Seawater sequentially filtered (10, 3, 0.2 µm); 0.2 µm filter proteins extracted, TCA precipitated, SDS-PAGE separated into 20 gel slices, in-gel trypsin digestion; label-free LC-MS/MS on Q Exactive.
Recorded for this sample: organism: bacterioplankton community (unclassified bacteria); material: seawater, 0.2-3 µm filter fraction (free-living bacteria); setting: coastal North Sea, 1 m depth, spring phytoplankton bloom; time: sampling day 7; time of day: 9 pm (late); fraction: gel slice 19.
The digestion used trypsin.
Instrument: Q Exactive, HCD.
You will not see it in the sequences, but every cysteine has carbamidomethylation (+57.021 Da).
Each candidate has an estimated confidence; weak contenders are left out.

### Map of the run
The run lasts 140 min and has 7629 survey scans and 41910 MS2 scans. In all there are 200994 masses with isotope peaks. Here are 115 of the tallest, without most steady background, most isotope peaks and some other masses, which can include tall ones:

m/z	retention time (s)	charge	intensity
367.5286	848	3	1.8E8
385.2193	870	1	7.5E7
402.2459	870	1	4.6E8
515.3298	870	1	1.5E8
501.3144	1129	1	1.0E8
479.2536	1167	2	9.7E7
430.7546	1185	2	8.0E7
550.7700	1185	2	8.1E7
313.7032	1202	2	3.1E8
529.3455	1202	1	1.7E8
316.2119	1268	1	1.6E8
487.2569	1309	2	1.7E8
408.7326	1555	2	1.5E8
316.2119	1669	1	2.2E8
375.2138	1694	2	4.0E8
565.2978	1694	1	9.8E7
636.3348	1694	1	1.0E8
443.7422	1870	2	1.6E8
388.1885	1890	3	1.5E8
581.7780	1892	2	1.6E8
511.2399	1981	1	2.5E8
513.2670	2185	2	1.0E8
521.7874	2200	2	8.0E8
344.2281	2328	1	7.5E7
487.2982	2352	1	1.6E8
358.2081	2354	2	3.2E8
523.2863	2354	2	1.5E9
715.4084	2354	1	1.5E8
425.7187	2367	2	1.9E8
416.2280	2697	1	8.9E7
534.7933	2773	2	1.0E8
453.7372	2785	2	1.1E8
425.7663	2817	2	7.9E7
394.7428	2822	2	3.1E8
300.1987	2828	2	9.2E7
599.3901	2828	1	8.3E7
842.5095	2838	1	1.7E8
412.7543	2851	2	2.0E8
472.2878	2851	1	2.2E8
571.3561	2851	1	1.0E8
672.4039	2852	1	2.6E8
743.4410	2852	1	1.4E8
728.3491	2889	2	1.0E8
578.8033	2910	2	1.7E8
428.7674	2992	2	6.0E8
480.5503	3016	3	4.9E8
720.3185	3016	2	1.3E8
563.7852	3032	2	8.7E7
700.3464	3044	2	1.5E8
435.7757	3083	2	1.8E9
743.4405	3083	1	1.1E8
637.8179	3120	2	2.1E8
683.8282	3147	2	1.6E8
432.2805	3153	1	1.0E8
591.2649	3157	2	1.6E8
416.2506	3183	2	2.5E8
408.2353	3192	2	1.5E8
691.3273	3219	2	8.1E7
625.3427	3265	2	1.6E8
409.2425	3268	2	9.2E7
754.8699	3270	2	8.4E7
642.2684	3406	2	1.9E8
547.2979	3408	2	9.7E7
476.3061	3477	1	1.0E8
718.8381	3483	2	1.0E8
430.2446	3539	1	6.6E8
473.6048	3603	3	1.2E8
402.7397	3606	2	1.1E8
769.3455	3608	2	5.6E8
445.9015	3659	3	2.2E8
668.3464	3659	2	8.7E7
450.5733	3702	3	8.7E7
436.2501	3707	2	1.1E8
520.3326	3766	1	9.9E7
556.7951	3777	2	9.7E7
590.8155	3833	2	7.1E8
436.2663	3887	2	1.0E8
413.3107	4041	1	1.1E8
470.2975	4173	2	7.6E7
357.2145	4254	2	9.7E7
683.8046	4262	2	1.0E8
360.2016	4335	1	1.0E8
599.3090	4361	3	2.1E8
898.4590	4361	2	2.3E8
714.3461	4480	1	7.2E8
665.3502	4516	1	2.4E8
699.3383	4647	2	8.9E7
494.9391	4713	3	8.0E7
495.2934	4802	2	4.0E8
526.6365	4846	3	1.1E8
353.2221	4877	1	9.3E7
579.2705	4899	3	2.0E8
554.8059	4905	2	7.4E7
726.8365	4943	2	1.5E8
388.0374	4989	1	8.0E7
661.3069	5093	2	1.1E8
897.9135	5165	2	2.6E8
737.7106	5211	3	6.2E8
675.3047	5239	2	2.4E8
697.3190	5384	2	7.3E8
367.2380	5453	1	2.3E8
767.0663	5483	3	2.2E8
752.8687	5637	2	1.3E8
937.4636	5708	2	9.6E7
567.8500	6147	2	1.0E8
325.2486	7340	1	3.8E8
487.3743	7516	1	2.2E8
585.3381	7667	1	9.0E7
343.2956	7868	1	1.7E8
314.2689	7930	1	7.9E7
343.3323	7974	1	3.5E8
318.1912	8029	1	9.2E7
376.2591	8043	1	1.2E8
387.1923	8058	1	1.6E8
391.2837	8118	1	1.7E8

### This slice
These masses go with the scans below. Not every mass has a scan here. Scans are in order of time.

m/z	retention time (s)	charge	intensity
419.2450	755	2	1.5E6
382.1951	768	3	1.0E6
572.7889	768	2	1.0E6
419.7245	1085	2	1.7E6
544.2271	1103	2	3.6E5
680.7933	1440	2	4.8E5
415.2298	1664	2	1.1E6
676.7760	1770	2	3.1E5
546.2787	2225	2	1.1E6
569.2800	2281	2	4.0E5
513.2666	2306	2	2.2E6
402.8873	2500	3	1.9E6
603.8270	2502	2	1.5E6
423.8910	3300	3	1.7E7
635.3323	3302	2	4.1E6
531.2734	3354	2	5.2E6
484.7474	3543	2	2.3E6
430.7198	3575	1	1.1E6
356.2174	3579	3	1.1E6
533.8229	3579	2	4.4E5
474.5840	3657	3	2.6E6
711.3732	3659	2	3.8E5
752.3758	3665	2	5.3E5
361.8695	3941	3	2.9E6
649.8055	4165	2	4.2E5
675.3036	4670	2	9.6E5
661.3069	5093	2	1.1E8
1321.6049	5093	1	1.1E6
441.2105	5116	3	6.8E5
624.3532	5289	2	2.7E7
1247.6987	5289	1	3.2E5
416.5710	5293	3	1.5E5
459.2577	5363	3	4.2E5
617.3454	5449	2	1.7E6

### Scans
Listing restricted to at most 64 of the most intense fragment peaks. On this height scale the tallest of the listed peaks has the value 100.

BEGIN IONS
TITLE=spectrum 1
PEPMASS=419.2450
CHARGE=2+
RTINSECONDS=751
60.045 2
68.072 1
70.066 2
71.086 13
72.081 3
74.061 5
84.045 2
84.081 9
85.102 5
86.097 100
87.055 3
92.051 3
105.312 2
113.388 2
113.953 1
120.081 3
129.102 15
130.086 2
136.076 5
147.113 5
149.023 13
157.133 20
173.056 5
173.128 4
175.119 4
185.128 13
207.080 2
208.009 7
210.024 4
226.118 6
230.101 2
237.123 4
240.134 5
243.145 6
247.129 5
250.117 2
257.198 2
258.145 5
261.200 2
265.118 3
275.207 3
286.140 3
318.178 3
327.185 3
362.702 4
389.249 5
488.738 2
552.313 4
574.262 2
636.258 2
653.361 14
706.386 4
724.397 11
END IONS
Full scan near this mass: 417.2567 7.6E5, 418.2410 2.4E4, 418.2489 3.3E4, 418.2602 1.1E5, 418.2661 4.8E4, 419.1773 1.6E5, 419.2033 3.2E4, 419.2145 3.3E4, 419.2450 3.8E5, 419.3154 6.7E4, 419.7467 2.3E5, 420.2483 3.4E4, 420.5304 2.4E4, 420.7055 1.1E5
Peptide: LATYNKK, 99%
Fragment assignments: imm T 74.061; imm K-NH3 84.081; imm L/I 86.097; imm N 87.055; y1-H2O 129.102; y1-NH3 130.086; imm Y 136.076; y1 147.113; a2 157.133; b2 185.128; TY-CO internal 237.123; NK internal 243.145; y2-H2O 257.198; TY internal 265.118; y2 275.207; y5-H2O^2 318.178; y5^2 327.185; y6^2 362.702; y3 389.249; y4 552.313; y5 653.361; y6-H2O 706.386; y6 724.397

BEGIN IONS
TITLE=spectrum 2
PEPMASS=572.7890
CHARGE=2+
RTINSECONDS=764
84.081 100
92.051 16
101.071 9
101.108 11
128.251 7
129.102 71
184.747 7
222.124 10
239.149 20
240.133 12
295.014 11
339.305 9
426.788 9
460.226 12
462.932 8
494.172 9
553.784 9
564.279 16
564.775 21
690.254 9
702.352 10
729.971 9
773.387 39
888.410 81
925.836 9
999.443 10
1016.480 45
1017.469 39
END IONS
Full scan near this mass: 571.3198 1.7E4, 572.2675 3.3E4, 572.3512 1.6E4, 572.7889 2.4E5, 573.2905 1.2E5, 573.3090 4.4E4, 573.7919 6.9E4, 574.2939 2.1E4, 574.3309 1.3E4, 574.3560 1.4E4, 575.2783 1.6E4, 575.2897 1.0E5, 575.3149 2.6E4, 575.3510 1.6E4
Peptide: KQDAELNNGR, 99%
Fragment assignments: imm K-NH3 84.081; imm Q 101.071; a1 101.108; b2-H2O 239.149; b2-NH3 240.133; y4 460.226; p-NH3^2 564.279; y6 702.352; y7 773.387; y8 888.410; y9-NH3 999.443; y9 1016.480

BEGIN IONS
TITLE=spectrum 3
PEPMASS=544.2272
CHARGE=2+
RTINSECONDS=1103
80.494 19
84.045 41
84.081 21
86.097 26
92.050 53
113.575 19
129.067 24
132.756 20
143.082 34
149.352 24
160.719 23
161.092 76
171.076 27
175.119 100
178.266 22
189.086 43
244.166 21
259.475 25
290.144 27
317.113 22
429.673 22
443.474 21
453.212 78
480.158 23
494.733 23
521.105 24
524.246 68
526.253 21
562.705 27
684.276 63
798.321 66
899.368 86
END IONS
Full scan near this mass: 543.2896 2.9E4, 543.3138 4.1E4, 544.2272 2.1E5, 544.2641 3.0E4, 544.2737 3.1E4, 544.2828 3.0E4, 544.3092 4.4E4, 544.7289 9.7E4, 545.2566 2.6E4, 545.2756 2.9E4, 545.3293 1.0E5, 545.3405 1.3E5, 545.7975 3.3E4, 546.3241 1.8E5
Peptide: TSTNCAYDR, 99%
Fragment assignments: a2 161.092; b2-H2O 171.076; y1 175.119; b2 189.086; y2 290.144; y3 453.212; y4 524.246; y5 684.276; y7 899.368

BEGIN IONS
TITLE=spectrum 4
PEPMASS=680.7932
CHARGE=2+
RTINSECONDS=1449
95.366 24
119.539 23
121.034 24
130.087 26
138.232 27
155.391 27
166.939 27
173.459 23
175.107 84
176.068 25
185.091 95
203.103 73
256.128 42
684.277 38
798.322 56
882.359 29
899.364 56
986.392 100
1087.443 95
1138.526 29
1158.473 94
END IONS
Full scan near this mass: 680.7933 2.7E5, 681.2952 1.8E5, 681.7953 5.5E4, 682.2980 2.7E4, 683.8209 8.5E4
Peptide: TTATSTNCAYDR, 99%
Fragment assignments: a2 175.107; b2-H2O 185.091; b2 203.103; b3-H2O 256.128; y5 684.277; y6 798.322; y7 899.364; y8 986.392; y9 1087.443; y10 1158.473

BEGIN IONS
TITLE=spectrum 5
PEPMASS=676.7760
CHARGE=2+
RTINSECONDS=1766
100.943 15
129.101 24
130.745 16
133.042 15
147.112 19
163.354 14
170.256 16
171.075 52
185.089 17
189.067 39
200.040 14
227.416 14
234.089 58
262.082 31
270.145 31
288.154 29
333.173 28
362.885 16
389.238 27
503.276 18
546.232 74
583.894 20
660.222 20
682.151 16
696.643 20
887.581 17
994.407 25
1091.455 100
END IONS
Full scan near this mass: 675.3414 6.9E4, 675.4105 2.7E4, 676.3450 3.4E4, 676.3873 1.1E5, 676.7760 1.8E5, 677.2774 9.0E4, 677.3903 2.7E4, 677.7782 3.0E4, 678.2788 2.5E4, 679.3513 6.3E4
Peptide: CTPDDCTAVADK, 90%
Fragment assignments: y1-H2O 129.101; a1 133.042; y1 147.112; a2 234.089; b2 262.082; y3 333.173; y5 503.276; y10^2 546.232; PDDCTA internal 660.222; y9 994.407; y10 1091.455

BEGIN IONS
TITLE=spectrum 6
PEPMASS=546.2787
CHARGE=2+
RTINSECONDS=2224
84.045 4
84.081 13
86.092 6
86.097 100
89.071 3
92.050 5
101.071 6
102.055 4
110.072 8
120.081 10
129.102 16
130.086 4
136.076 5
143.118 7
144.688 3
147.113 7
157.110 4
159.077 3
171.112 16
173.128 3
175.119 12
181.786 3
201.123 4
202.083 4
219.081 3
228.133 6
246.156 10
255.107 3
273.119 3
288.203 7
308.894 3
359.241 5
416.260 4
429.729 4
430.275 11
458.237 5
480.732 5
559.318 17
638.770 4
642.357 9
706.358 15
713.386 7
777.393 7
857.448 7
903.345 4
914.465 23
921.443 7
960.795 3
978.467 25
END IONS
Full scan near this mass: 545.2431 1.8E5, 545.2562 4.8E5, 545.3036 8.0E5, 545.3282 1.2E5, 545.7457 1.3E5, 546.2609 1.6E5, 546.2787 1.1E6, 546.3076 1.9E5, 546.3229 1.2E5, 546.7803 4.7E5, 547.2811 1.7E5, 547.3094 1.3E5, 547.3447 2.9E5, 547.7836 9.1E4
Peptide: no peptide assigned

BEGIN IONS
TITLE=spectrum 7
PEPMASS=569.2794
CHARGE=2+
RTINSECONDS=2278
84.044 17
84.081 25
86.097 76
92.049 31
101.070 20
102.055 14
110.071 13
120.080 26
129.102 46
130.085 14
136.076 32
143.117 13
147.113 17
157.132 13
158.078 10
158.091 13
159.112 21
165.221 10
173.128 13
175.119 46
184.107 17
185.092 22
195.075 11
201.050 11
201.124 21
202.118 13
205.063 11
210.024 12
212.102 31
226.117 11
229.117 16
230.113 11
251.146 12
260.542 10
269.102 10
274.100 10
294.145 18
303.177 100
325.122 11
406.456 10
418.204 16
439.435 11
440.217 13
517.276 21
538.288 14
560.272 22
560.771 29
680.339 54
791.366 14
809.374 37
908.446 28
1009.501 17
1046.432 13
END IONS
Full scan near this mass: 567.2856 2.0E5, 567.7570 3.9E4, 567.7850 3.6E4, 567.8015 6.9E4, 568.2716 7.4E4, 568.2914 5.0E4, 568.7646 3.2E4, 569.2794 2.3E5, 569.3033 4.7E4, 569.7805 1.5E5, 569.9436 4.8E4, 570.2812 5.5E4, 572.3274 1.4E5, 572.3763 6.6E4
Peptide: QTVEYVDQR, 99%
Fragment assignments: imm E-H2O 84.044; a1 101.070; imm E 102.055; imm Y 136.076; y1-NH3 158.091; TV-CO internal 173.128; y1 175.119; TV internal 201.124; a2 202.118; b2-H2O 212.102; VE internal 229.117; b2 230.113; y2 303.177; y3 418.204; b4-H2O 440.217; y4 517.276; p-H2O^2 560.272; p-NH3^2 560.771; y5 680.339; y6-H2O 791.366; y6 809.374; y7 908.446; y8 1009.501

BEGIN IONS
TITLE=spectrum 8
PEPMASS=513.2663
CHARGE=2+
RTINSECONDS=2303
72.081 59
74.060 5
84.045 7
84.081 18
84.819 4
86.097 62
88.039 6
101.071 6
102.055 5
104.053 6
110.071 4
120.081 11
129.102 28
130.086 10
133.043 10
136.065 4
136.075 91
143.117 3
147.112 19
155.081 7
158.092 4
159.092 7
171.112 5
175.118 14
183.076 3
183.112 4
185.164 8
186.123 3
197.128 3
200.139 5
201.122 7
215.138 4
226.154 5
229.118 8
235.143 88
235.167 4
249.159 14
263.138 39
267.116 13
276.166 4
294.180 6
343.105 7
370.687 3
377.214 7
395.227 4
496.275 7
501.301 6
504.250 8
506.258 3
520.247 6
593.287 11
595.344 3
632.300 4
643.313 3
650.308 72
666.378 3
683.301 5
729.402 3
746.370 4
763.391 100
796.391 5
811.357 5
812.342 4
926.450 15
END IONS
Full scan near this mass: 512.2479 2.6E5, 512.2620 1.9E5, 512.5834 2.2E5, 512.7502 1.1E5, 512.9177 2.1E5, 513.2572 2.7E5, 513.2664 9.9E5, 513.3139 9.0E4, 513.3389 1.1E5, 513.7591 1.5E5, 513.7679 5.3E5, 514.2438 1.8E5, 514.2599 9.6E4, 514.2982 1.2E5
Peptide: VYLGSETTR, 99%
Fragment assignments: imm V 72.081; imm T 74.060; imm E-H2O 84.045; imm L/I 86.097; imm E 102.055; imm Y 136.075; LG-CO internal 143.117; y1-NH3 158.092; LG internal 171.112; y1 175.118; a2 235.143; b2 263.138; y2 276.166; y3 377.214; y4 506.258; y5 593.287; y6-H2O 632.300; y6 650.308; y7-NH3 746.370; y7 763.391; y8 926.450

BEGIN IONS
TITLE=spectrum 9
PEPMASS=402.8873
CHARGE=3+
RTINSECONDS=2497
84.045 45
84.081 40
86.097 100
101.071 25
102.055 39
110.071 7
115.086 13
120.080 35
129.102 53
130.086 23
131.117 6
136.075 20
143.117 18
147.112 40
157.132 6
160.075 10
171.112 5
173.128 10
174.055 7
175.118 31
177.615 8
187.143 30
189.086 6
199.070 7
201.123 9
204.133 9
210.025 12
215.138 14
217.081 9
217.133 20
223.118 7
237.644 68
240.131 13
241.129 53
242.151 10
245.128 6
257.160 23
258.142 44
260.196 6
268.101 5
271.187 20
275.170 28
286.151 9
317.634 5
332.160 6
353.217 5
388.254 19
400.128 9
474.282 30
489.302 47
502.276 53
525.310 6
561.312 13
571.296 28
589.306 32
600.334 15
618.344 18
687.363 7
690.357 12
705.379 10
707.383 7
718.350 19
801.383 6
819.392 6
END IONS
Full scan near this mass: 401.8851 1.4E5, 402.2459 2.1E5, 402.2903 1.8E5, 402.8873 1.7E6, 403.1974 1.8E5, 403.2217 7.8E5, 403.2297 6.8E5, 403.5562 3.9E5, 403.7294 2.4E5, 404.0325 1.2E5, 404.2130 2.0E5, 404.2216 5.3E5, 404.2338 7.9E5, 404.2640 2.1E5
Peptide: TRPFSETLQK, 99%
Fragment assignments: imm E-H2O 84.045; imm K-NH3 84.081; imm L/I 86.097; imm Q 101.071; imm E 102.055; imm F 120.080; y1-H2O 129.102; y1-NH3 130.086; y1 147.112; TL-CO internal 187.143; SE-CO internal 189.086; SE-H2O internal 199.070; TL internal 215.138; SE internal 217.081; PF-CO internal 217.133; b2-NH3 241.129; LQ internal 242.151; PF internal 245.128; y2-H2O 257.160; y2-NH3 258.142; y2 275.170; b5-H2O^2 286.151; PFS internal 332.160; y3 388.254; a4 474.282; y4 489.302; b4 502.276; a5 561.312; b5-H2O 571.296; b5 589.306; y5-H2O 600.334; y5 618.344; y6-H2O 687.363; a6 690.357; y6 705.379; b6 718.350; b7-H2O 801.383; b7 819.392

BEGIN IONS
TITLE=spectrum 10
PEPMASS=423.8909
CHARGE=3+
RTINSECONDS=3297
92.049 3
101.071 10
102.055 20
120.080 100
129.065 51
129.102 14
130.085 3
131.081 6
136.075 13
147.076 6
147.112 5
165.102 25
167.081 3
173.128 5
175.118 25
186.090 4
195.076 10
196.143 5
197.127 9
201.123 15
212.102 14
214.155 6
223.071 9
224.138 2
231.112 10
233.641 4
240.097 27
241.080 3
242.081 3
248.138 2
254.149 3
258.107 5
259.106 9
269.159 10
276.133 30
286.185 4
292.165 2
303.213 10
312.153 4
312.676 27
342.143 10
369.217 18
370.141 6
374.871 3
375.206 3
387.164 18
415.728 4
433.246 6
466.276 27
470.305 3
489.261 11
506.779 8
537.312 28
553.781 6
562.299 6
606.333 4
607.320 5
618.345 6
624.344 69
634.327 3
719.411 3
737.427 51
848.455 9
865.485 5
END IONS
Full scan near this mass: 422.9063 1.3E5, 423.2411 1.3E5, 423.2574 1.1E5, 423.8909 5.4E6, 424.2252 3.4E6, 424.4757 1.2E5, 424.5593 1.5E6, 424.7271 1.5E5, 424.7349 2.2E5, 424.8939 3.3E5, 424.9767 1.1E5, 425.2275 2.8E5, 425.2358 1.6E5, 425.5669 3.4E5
Peptide: EQFQLSAYKR, 99%
Fragment assignments: imm Q 101.071; a1 102.055; imm F 120.080; imm Y 136.075; LS-CO internal 173.128; y1 175.118; LS internal 201.123; y3^2 233.641; b2-H2O 240.097; b2-NH3 241.080; QF-CO internal 248.138; b2 258.107; y4^2 269.159; QF internal 276.133; y2-NH3 286.185; YK internal 292.165; y2 303.213; y5^2 312.676; y6^2 369.217; b3-H2O 387.164; y7^2 433.246; y3 466.276; y8^2 506.779; y4 537.312; y9-NH3^2 562.299; y5-H2O 606.333; y5-NH3 607.320; y5 624.344; y6-H2O 719.411; y6 737.427; y7-NH3 848.455; y7 865.485

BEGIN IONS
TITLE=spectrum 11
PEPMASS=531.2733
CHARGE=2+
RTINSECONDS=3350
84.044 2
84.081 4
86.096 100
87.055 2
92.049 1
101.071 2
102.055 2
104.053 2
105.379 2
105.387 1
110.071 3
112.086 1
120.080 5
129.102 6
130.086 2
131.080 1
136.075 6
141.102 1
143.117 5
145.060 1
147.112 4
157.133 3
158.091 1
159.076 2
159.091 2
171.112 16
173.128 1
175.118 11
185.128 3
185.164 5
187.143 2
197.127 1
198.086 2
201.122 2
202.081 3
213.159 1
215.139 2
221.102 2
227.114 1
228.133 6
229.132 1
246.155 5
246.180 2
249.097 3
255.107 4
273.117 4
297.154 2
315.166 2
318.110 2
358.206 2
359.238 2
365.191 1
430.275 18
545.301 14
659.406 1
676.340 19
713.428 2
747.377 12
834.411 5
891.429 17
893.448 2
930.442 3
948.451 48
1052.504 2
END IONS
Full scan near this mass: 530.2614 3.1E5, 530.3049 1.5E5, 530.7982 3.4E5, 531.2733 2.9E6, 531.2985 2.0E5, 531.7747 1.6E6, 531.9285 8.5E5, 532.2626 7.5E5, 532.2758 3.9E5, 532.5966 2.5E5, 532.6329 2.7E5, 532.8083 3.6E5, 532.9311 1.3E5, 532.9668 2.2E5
Peptide: IGGSAMDAIAR, 99%
Fragment assignments: imm L/I 86.096; imm M 104.053; imm R-NH3 112.086; SA-CO internal 131.080; a2 143.117; GS internal 145.060; AI-CO internal 157.133; y1-NH3 158.091; SA internal 159.076; b2 171.112; y1 175.118; AI internal 185.128; GGS internal 202.081; b3 228.133; y2 246.155; GGSA internal 273.117; b4-H2O 297.154; b4 315.166; AMD internal 318.110; y3 359.238; y7-H2O^2 365.191; y4 430.275; y5 545.301; y6 676.340; y7 747.377; y8 834.411; y9 891.429; y10-H2O 930.442; y10 948.451

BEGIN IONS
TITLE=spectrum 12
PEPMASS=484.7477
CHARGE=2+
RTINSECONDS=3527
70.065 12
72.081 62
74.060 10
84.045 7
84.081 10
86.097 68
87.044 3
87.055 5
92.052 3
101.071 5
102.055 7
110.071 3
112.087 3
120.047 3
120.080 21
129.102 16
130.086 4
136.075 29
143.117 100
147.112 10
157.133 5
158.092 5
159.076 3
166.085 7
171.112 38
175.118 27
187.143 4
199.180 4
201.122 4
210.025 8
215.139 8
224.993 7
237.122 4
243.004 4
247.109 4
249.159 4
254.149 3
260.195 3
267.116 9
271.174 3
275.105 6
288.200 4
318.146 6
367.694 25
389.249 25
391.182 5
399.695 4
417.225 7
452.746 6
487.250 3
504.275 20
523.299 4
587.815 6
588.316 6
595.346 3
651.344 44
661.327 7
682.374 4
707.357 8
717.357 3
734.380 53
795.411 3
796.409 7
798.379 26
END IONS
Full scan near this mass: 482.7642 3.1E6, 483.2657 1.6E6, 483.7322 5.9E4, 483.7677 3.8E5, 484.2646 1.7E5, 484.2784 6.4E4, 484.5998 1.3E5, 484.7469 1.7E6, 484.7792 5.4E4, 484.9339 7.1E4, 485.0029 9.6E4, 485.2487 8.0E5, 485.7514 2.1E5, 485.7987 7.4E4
Peptide: AVM[Oxidation]FDTLR, 99%
Fragment assignments: imm V 72.081; imm T 74.060; imm L/I 86.097; imm R-NH3 112.087; imm F 120.080; a2 143.117; y1-NH3 158.092; b2 171.112; y1 175.118; TL-CO internal 187.143; TL internal 215.139; VM[Oxidation] internal 247.109; b3-CH4SO 254.149; y2-NH3 271.174; y2 288.200; b3 318.146; y6-CH4SO^2 367.694; y3 389.249; y6-NH3^2 391.182; y6^2 399.695; p-CH4SO^2 452.746; y4-NH3 487.250; y4 504.275; y5 651.344; y6-CH4SO 734.380; y6 798.379

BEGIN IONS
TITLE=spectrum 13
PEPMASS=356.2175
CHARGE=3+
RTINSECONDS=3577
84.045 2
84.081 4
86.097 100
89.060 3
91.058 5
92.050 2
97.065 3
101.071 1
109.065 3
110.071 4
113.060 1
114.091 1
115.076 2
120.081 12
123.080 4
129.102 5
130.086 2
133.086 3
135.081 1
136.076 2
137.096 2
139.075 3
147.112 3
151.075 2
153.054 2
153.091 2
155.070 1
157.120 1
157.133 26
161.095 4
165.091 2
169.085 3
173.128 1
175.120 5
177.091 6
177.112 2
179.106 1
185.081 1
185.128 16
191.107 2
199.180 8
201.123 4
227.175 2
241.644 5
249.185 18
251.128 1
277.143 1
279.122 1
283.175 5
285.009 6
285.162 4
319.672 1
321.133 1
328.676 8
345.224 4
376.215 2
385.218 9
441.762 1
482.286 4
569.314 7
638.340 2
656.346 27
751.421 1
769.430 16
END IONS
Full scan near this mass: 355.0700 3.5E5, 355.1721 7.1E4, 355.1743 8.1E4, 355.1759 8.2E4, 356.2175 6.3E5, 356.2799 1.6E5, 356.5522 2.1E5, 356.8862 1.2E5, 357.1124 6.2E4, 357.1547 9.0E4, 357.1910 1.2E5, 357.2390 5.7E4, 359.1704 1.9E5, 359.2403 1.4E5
Peptide: IAILSSHGLR, 99%
Fragment assignments: imm L/I 86.097; imm H 110.071; a2 157.133; LS-CO internal 173.128; y1 175.120; b2 185.128; IL-CO internal 199.180; LS internal 201.123; IL internal 227.175; y4^2 241.644; y5^2 285.162; y6-H2O^2 319.672; y6^2 328.676; y3 345.224; y7-H2O^2 376.215; y7^2 385.218; y8^2 441.762; y4 482.286; y5 569.314; y6-H2O 638.340; y6 656.346; y7-H2O 751.421; y7 769.430

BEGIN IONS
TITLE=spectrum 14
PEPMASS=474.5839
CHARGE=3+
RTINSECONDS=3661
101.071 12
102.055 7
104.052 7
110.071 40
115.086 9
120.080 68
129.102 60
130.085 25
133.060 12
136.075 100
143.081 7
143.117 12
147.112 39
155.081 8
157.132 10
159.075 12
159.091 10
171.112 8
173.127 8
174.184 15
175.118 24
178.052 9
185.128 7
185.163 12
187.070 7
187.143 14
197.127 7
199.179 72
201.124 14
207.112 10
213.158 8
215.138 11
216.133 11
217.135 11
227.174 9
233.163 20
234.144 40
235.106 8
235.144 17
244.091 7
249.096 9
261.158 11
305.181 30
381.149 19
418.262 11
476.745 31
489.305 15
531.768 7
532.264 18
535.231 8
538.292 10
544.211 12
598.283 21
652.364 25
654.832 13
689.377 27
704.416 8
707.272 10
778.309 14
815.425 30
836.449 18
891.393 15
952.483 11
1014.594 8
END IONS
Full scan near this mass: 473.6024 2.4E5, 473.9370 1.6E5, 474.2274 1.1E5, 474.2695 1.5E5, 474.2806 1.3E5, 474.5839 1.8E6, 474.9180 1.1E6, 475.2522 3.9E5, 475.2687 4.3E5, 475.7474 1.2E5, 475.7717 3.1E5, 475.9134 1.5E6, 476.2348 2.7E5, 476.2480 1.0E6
Peptide: LIDQHYYAIASK, 99%
Fragment assignments: imm Q 101.071; imm H 110.071; y1-H2O 129.102; y1-NH3 130.085; imm Y 136.075; y1 147.112; AI-CO internal 157.132; AS internal 159.075; AI internal 185.128; a2 199.179; y4-NH3^2 201.124; YA-CO internal 207.112; y2-H2O 216.133; b2 227.174; y2 234.144; YA internal 235.106; DQ internal 244.091; y3 305.181; DQH internal 381.149; y4 418.262; y8^2 476.745; y5 489.305; y9-H2O^2 531.768; y9-NH3^2 532.264; HYYA internal 535.231; DQHY internal 544.211; y10^2 598.283; y6 652.364; y11^2 654.832; y7 815.425; y8 952.483

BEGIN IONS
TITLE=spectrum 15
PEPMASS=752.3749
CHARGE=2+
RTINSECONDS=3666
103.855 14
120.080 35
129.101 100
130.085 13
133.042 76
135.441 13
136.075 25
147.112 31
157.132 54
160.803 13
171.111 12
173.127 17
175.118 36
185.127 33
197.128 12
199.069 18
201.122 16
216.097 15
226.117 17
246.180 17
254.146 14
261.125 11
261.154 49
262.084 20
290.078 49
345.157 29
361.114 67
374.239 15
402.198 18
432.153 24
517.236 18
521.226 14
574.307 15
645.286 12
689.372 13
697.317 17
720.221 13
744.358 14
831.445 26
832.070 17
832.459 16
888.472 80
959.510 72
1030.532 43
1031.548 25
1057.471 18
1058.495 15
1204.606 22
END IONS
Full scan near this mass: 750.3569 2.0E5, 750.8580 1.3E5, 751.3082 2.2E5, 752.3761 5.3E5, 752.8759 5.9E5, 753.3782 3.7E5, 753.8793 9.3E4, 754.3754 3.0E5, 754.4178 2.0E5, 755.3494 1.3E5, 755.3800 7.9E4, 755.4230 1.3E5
Peptide: AICEAAGGSLNDVVK, 99%
Fragment assignments: y1-H2O 129.101; y1-NH3 130.085; imm C(cam) 133.042; y1 147.112; a2 157.132; b2 185.127; y2 246.180; b3 345.157; CEA internal 361.114; CEAA internal 432.153; y8 831.445; y9 888.472; y10 959.510

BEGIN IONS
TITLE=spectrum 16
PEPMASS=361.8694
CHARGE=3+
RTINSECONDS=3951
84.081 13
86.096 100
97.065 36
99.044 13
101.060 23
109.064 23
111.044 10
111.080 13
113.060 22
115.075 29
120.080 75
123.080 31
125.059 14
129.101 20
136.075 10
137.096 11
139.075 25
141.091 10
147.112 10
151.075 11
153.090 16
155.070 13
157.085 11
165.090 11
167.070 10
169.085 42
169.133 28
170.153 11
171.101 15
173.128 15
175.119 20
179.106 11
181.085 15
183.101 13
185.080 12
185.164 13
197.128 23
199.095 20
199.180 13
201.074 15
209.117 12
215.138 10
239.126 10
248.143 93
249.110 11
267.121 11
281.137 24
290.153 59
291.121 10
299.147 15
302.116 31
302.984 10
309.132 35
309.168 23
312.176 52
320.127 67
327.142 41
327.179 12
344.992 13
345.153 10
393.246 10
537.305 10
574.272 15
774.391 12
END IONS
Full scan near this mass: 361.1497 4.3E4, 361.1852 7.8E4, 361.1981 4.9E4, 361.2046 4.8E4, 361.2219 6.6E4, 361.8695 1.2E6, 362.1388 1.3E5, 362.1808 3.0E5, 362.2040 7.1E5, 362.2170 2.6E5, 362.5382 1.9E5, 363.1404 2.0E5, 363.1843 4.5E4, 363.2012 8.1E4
Peptide: PVITVFDHR, 65%; alternatively other, 35%
Fragment assignments: imm L/I 86.096; imm F 120.080; a2 169.133; y1 175.119; b2 197.128; y2 312.176; b4-H2O 393.246; y4 574.272; y6 774.391

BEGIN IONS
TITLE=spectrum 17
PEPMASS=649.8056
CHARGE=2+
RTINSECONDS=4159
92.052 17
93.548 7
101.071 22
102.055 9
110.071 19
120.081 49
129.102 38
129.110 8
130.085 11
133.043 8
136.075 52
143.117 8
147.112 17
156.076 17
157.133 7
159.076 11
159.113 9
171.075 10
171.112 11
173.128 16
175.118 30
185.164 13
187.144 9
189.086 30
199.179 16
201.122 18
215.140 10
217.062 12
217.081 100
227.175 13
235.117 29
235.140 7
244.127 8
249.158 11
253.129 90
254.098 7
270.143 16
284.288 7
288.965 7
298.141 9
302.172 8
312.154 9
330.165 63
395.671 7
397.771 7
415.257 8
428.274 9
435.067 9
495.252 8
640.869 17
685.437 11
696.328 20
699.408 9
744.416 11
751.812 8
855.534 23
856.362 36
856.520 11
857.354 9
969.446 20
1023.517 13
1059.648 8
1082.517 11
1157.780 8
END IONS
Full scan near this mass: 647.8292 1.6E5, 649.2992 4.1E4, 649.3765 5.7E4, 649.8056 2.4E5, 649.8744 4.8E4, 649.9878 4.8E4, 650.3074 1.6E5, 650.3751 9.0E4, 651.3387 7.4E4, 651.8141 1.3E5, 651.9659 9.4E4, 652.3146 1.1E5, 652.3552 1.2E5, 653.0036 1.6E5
Peptide: SELLCGTDGLPH, 99%
Fragment assignments: imm E 102.055; imm H 110.071; imm C(cam) 133.043; y1 156.076; a2 189.086; b2 217.081; y2-H2O 235.117; y2 253.129; a3 302.172; b3-H2O 312.154; b3 330.165; y7 696.328; y8 856.362; y9 969.446; y10 1082.517

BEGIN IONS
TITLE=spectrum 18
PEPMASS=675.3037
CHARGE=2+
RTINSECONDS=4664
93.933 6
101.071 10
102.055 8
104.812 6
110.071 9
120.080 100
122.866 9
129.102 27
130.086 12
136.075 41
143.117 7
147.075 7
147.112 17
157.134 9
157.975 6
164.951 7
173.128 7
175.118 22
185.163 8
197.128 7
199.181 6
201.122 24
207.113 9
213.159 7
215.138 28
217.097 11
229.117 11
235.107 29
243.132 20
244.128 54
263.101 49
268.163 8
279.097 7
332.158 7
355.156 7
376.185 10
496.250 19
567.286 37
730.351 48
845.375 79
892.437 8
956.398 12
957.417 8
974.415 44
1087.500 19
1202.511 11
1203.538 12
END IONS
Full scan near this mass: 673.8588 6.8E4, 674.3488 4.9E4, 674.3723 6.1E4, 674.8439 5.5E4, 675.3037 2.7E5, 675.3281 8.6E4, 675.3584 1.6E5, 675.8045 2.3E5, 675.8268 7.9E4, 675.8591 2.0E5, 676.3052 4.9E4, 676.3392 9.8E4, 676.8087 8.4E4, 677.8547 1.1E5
Peptide: FDLEDYAGTYR, 99%
Fragment assignments: imm E 102.055; imm F 120.080; imm Y 136.075; y1 175.118; DL-CO internal 201.122; LE-CO internal 215.138; DL internal 229.117; a2 235.107; LE internal 243.132; b2 263.101; DY internal 279.097; b3 376.185; y4 496.250; y5 567.286; y6 730.351; y7 845.375; y8-H2O 956.398; y8 974.415; y9 1087.500

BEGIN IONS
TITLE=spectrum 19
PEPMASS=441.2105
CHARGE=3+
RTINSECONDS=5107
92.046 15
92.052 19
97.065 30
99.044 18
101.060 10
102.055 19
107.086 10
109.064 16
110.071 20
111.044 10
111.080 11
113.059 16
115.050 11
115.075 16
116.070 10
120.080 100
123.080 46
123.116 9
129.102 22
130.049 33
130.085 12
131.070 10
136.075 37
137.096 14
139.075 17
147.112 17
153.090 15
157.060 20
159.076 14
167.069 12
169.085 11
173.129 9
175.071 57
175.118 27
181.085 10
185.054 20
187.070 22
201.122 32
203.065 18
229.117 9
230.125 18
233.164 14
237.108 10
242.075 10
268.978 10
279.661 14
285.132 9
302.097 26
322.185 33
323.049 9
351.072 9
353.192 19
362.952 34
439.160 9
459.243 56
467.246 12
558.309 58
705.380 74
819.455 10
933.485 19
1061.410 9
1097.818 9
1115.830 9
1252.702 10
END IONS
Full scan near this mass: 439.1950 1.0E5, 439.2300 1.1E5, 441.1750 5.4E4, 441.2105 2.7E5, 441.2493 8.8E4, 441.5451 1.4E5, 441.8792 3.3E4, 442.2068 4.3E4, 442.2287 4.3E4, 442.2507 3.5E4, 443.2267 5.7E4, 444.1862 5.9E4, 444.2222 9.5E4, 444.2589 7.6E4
Peptide: DSGEDIFVHFR, 99%
Fragment assignments: imm E 102.055; imm H 110.071; imm F 120.080; GE-CO internal 159.076; a2 175.071; y1 175.118; b2-H2O 185.054; GE internal 187.070; DI-CO internal 201.122; b2 203.065; DI internal 229.117; y3^2 230.125; b3-H2O 242.075; y4^2 279.661; HF internal 285.132; GED internal 302.097; y2 322.185; y5^2 353.192; y3 459.243; y7^2 467.246; y4 558.309; y5 705.380; y7 933.485

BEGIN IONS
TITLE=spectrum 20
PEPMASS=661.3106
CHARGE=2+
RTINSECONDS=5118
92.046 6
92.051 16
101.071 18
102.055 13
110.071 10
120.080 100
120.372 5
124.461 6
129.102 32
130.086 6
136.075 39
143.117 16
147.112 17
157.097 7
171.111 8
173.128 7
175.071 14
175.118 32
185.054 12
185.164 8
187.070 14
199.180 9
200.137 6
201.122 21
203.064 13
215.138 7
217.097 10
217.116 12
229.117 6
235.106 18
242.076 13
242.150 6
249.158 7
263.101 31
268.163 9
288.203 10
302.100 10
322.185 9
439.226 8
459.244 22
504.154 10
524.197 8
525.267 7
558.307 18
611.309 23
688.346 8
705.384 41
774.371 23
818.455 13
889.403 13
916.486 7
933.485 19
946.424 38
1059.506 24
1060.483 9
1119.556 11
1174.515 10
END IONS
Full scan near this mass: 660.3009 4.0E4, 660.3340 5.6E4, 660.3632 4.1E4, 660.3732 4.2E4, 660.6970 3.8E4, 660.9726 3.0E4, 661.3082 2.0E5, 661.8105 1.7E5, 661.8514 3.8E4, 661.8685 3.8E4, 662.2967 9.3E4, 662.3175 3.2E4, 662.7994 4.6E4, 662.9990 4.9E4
The same neutral mass as scan 19, at another charge and at about the same time. Recurring here: that scan's b2, y1, y2, y3, y4, y5 and y7.
Peptide: DSGEDIFVHFR, 99%
Fragment assignments: imm E 102.055; imm H 110.071; imm F 120.080; a2 175.071; y1 175.118; b2-H2O 185.054; b2 203.064; b3-H2O 242.076; y2 322.185; y3 459.244; b5 504.154; y4 558.307; y5-NH3 688.346; y5 705.384; y6 818.455; y7 933.485; y9 1119.556

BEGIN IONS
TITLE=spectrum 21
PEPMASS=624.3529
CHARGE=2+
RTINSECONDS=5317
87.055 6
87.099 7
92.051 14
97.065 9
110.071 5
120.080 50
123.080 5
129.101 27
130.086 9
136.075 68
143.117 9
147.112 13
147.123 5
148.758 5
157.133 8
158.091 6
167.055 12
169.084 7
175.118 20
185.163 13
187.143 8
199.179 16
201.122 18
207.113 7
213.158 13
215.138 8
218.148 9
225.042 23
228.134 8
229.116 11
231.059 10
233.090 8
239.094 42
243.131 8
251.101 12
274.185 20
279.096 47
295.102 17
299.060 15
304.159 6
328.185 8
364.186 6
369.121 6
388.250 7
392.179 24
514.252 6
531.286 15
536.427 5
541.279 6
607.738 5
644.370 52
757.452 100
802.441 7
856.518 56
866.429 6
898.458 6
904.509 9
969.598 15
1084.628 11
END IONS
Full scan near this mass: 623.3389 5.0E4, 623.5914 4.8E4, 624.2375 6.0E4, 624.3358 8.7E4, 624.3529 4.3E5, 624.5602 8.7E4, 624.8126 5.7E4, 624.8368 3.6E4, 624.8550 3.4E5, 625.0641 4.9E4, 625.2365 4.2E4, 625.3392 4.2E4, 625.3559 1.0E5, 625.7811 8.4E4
Peptide: YDIVLIQEVR, 99%
Fragment assignments: imm Y 136.075; y1-NH3 158.091; y1 175.118; IV-CO internal 185.163; DI-CO internal 201.122; IV internal 213.158; DI internal 229.116; a2 251.101; y2 274.185; b2 279.096; DIV internal 328.185; a3 364.186; b3 392.179; y4 531.286; y5 644.370; y6 757.452; y7 856.518; y8 969.598; y9 1084.628

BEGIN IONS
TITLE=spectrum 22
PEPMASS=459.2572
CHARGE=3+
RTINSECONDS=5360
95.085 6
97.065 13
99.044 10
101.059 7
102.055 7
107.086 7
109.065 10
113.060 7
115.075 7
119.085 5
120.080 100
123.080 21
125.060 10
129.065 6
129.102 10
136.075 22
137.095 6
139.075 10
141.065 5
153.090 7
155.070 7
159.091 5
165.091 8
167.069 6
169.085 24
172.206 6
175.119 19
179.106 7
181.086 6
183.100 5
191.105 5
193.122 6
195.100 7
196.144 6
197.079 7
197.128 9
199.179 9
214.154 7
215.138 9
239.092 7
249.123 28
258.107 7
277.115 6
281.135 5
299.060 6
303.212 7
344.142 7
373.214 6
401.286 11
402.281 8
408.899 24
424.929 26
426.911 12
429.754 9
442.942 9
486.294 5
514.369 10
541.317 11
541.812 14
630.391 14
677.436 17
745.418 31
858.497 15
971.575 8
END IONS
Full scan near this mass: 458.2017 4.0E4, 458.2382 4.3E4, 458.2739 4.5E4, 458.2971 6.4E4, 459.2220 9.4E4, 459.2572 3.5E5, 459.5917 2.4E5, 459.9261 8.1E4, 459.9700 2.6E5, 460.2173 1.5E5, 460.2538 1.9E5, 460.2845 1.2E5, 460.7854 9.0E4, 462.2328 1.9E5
Peptide: FEQLIDDLVKR, 99%
Fragment assignments: imm E 102.055; imm F 120.080; y1 175.119; a2 249.123; b2 277.115; y2 303.212; IDD internal 344.142; y6^2 373.214; y3 402.281; y7^2 429.754; y8^2 486.294; y9-H2O^2 541.317; y9-NH3^2 541.812; y5 630.391; y6 745.418; y7 858.497; y8 971.575

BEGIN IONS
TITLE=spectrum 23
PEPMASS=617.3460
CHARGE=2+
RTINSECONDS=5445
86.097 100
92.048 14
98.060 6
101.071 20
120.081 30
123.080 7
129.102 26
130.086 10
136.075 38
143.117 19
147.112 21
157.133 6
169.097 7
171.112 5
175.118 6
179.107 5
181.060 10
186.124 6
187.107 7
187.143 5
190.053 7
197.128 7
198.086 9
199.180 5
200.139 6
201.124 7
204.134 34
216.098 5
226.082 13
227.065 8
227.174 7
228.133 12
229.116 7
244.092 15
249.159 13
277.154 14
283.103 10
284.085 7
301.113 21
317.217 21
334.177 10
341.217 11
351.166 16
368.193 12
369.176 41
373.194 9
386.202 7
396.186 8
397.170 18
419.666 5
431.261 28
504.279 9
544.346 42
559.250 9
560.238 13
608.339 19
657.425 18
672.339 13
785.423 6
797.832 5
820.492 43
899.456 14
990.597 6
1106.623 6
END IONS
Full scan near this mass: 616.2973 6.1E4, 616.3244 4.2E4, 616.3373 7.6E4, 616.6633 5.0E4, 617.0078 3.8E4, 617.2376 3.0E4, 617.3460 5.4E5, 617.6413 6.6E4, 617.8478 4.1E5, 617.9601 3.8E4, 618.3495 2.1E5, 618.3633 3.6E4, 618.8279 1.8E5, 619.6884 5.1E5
Peptide: QDGIYILNIGK, 99%
Fragment assignments: imm L/I 86.097; a1 101.071; y1-H2O 129.102; y1-NH3 130.086; imm Y 136.075; GI-CO internal 143.117; y1 147.112; GI internal 171.112; y2-H2O 186.124; y2-NH3 187.107; IL-CO internal 199.180; LN-CO internal 200.139; y2 204.134; a2 216.098; b2-H2O 226.082; b2-NH3 227.065; IL internal 227.174; LN internal 228.133; b2 244.092; IY-CO internal 249.159; IY internal 277.154; b3-H2O 283.103; b3-NH3 284.085; b3 301.113; y3 317.217; GIY internal 334.177; ILN internal 341.217; b4-H2O 396.186; b4-NH3 397.170; y4 431.261; YILN internal 504.279; y5 544.346; b5-H2O 559.250; b5-NH3 560.238; p-H2O^2 608.339; y6 657.425; b6-H2O 672.339; b7-H2O 785.423; y7 820.492; b8-H2O 899.456; y9 990.597

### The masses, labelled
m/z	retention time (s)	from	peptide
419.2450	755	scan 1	LATYNKK
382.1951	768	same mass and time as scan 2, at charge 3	KQDAELNNGR
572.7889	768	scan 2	KQDAELNNGR
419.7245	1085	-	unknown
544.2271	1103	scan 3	TSTNCAYDR
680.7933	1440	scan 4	TTATSTNCAYDR
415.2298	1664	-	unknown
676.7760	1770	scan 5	CTPDDCTAVADK
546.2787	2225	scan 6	unknown
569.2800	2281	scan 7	QTVEYVDQR
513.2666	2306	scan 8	VYLGSETTR
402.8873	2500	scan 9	TRPFSETLQK
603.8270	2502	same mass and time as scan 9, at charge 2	TRPFSETLQK
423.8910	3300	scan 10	EQFQLSAYKR
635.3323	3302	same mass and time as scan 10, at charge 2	EQFQLSAYKR
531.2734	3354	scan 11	IGGSAMDAIAR
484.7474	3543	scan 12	AVM[Oxidation]FDTLR
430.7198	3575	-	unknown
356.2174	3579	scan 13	IAILSSHGLR
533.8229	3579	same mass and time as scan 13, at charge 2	IAILSSHGLR
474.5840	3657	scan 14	LIDQHYYAIASK
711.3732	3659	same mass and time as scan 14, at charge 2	LIDQHYYAIASK
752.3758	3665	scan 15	AICEAAGGSLNDVVK
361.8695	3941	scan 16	PVITVFDHR (uncertain)
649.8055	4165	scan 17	SELLCGTDGLPH
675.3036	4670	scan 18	FDLEDYAGTYR
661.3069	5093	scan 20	DSGEDIFVHFR
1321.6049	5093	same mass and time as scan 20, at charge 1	DSGEDIFVHFR
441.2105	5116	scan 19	DSGEDIFVHFR
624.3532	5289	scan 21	YDIVLIQEVR
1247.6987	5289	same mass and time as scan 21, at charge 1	YDIVLIQEVR
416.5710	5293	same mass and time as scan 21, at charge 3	YDIVLIQEVR
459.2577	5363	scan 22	FEQLIDDLVKR
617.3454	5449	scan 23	QDGIYILNIGK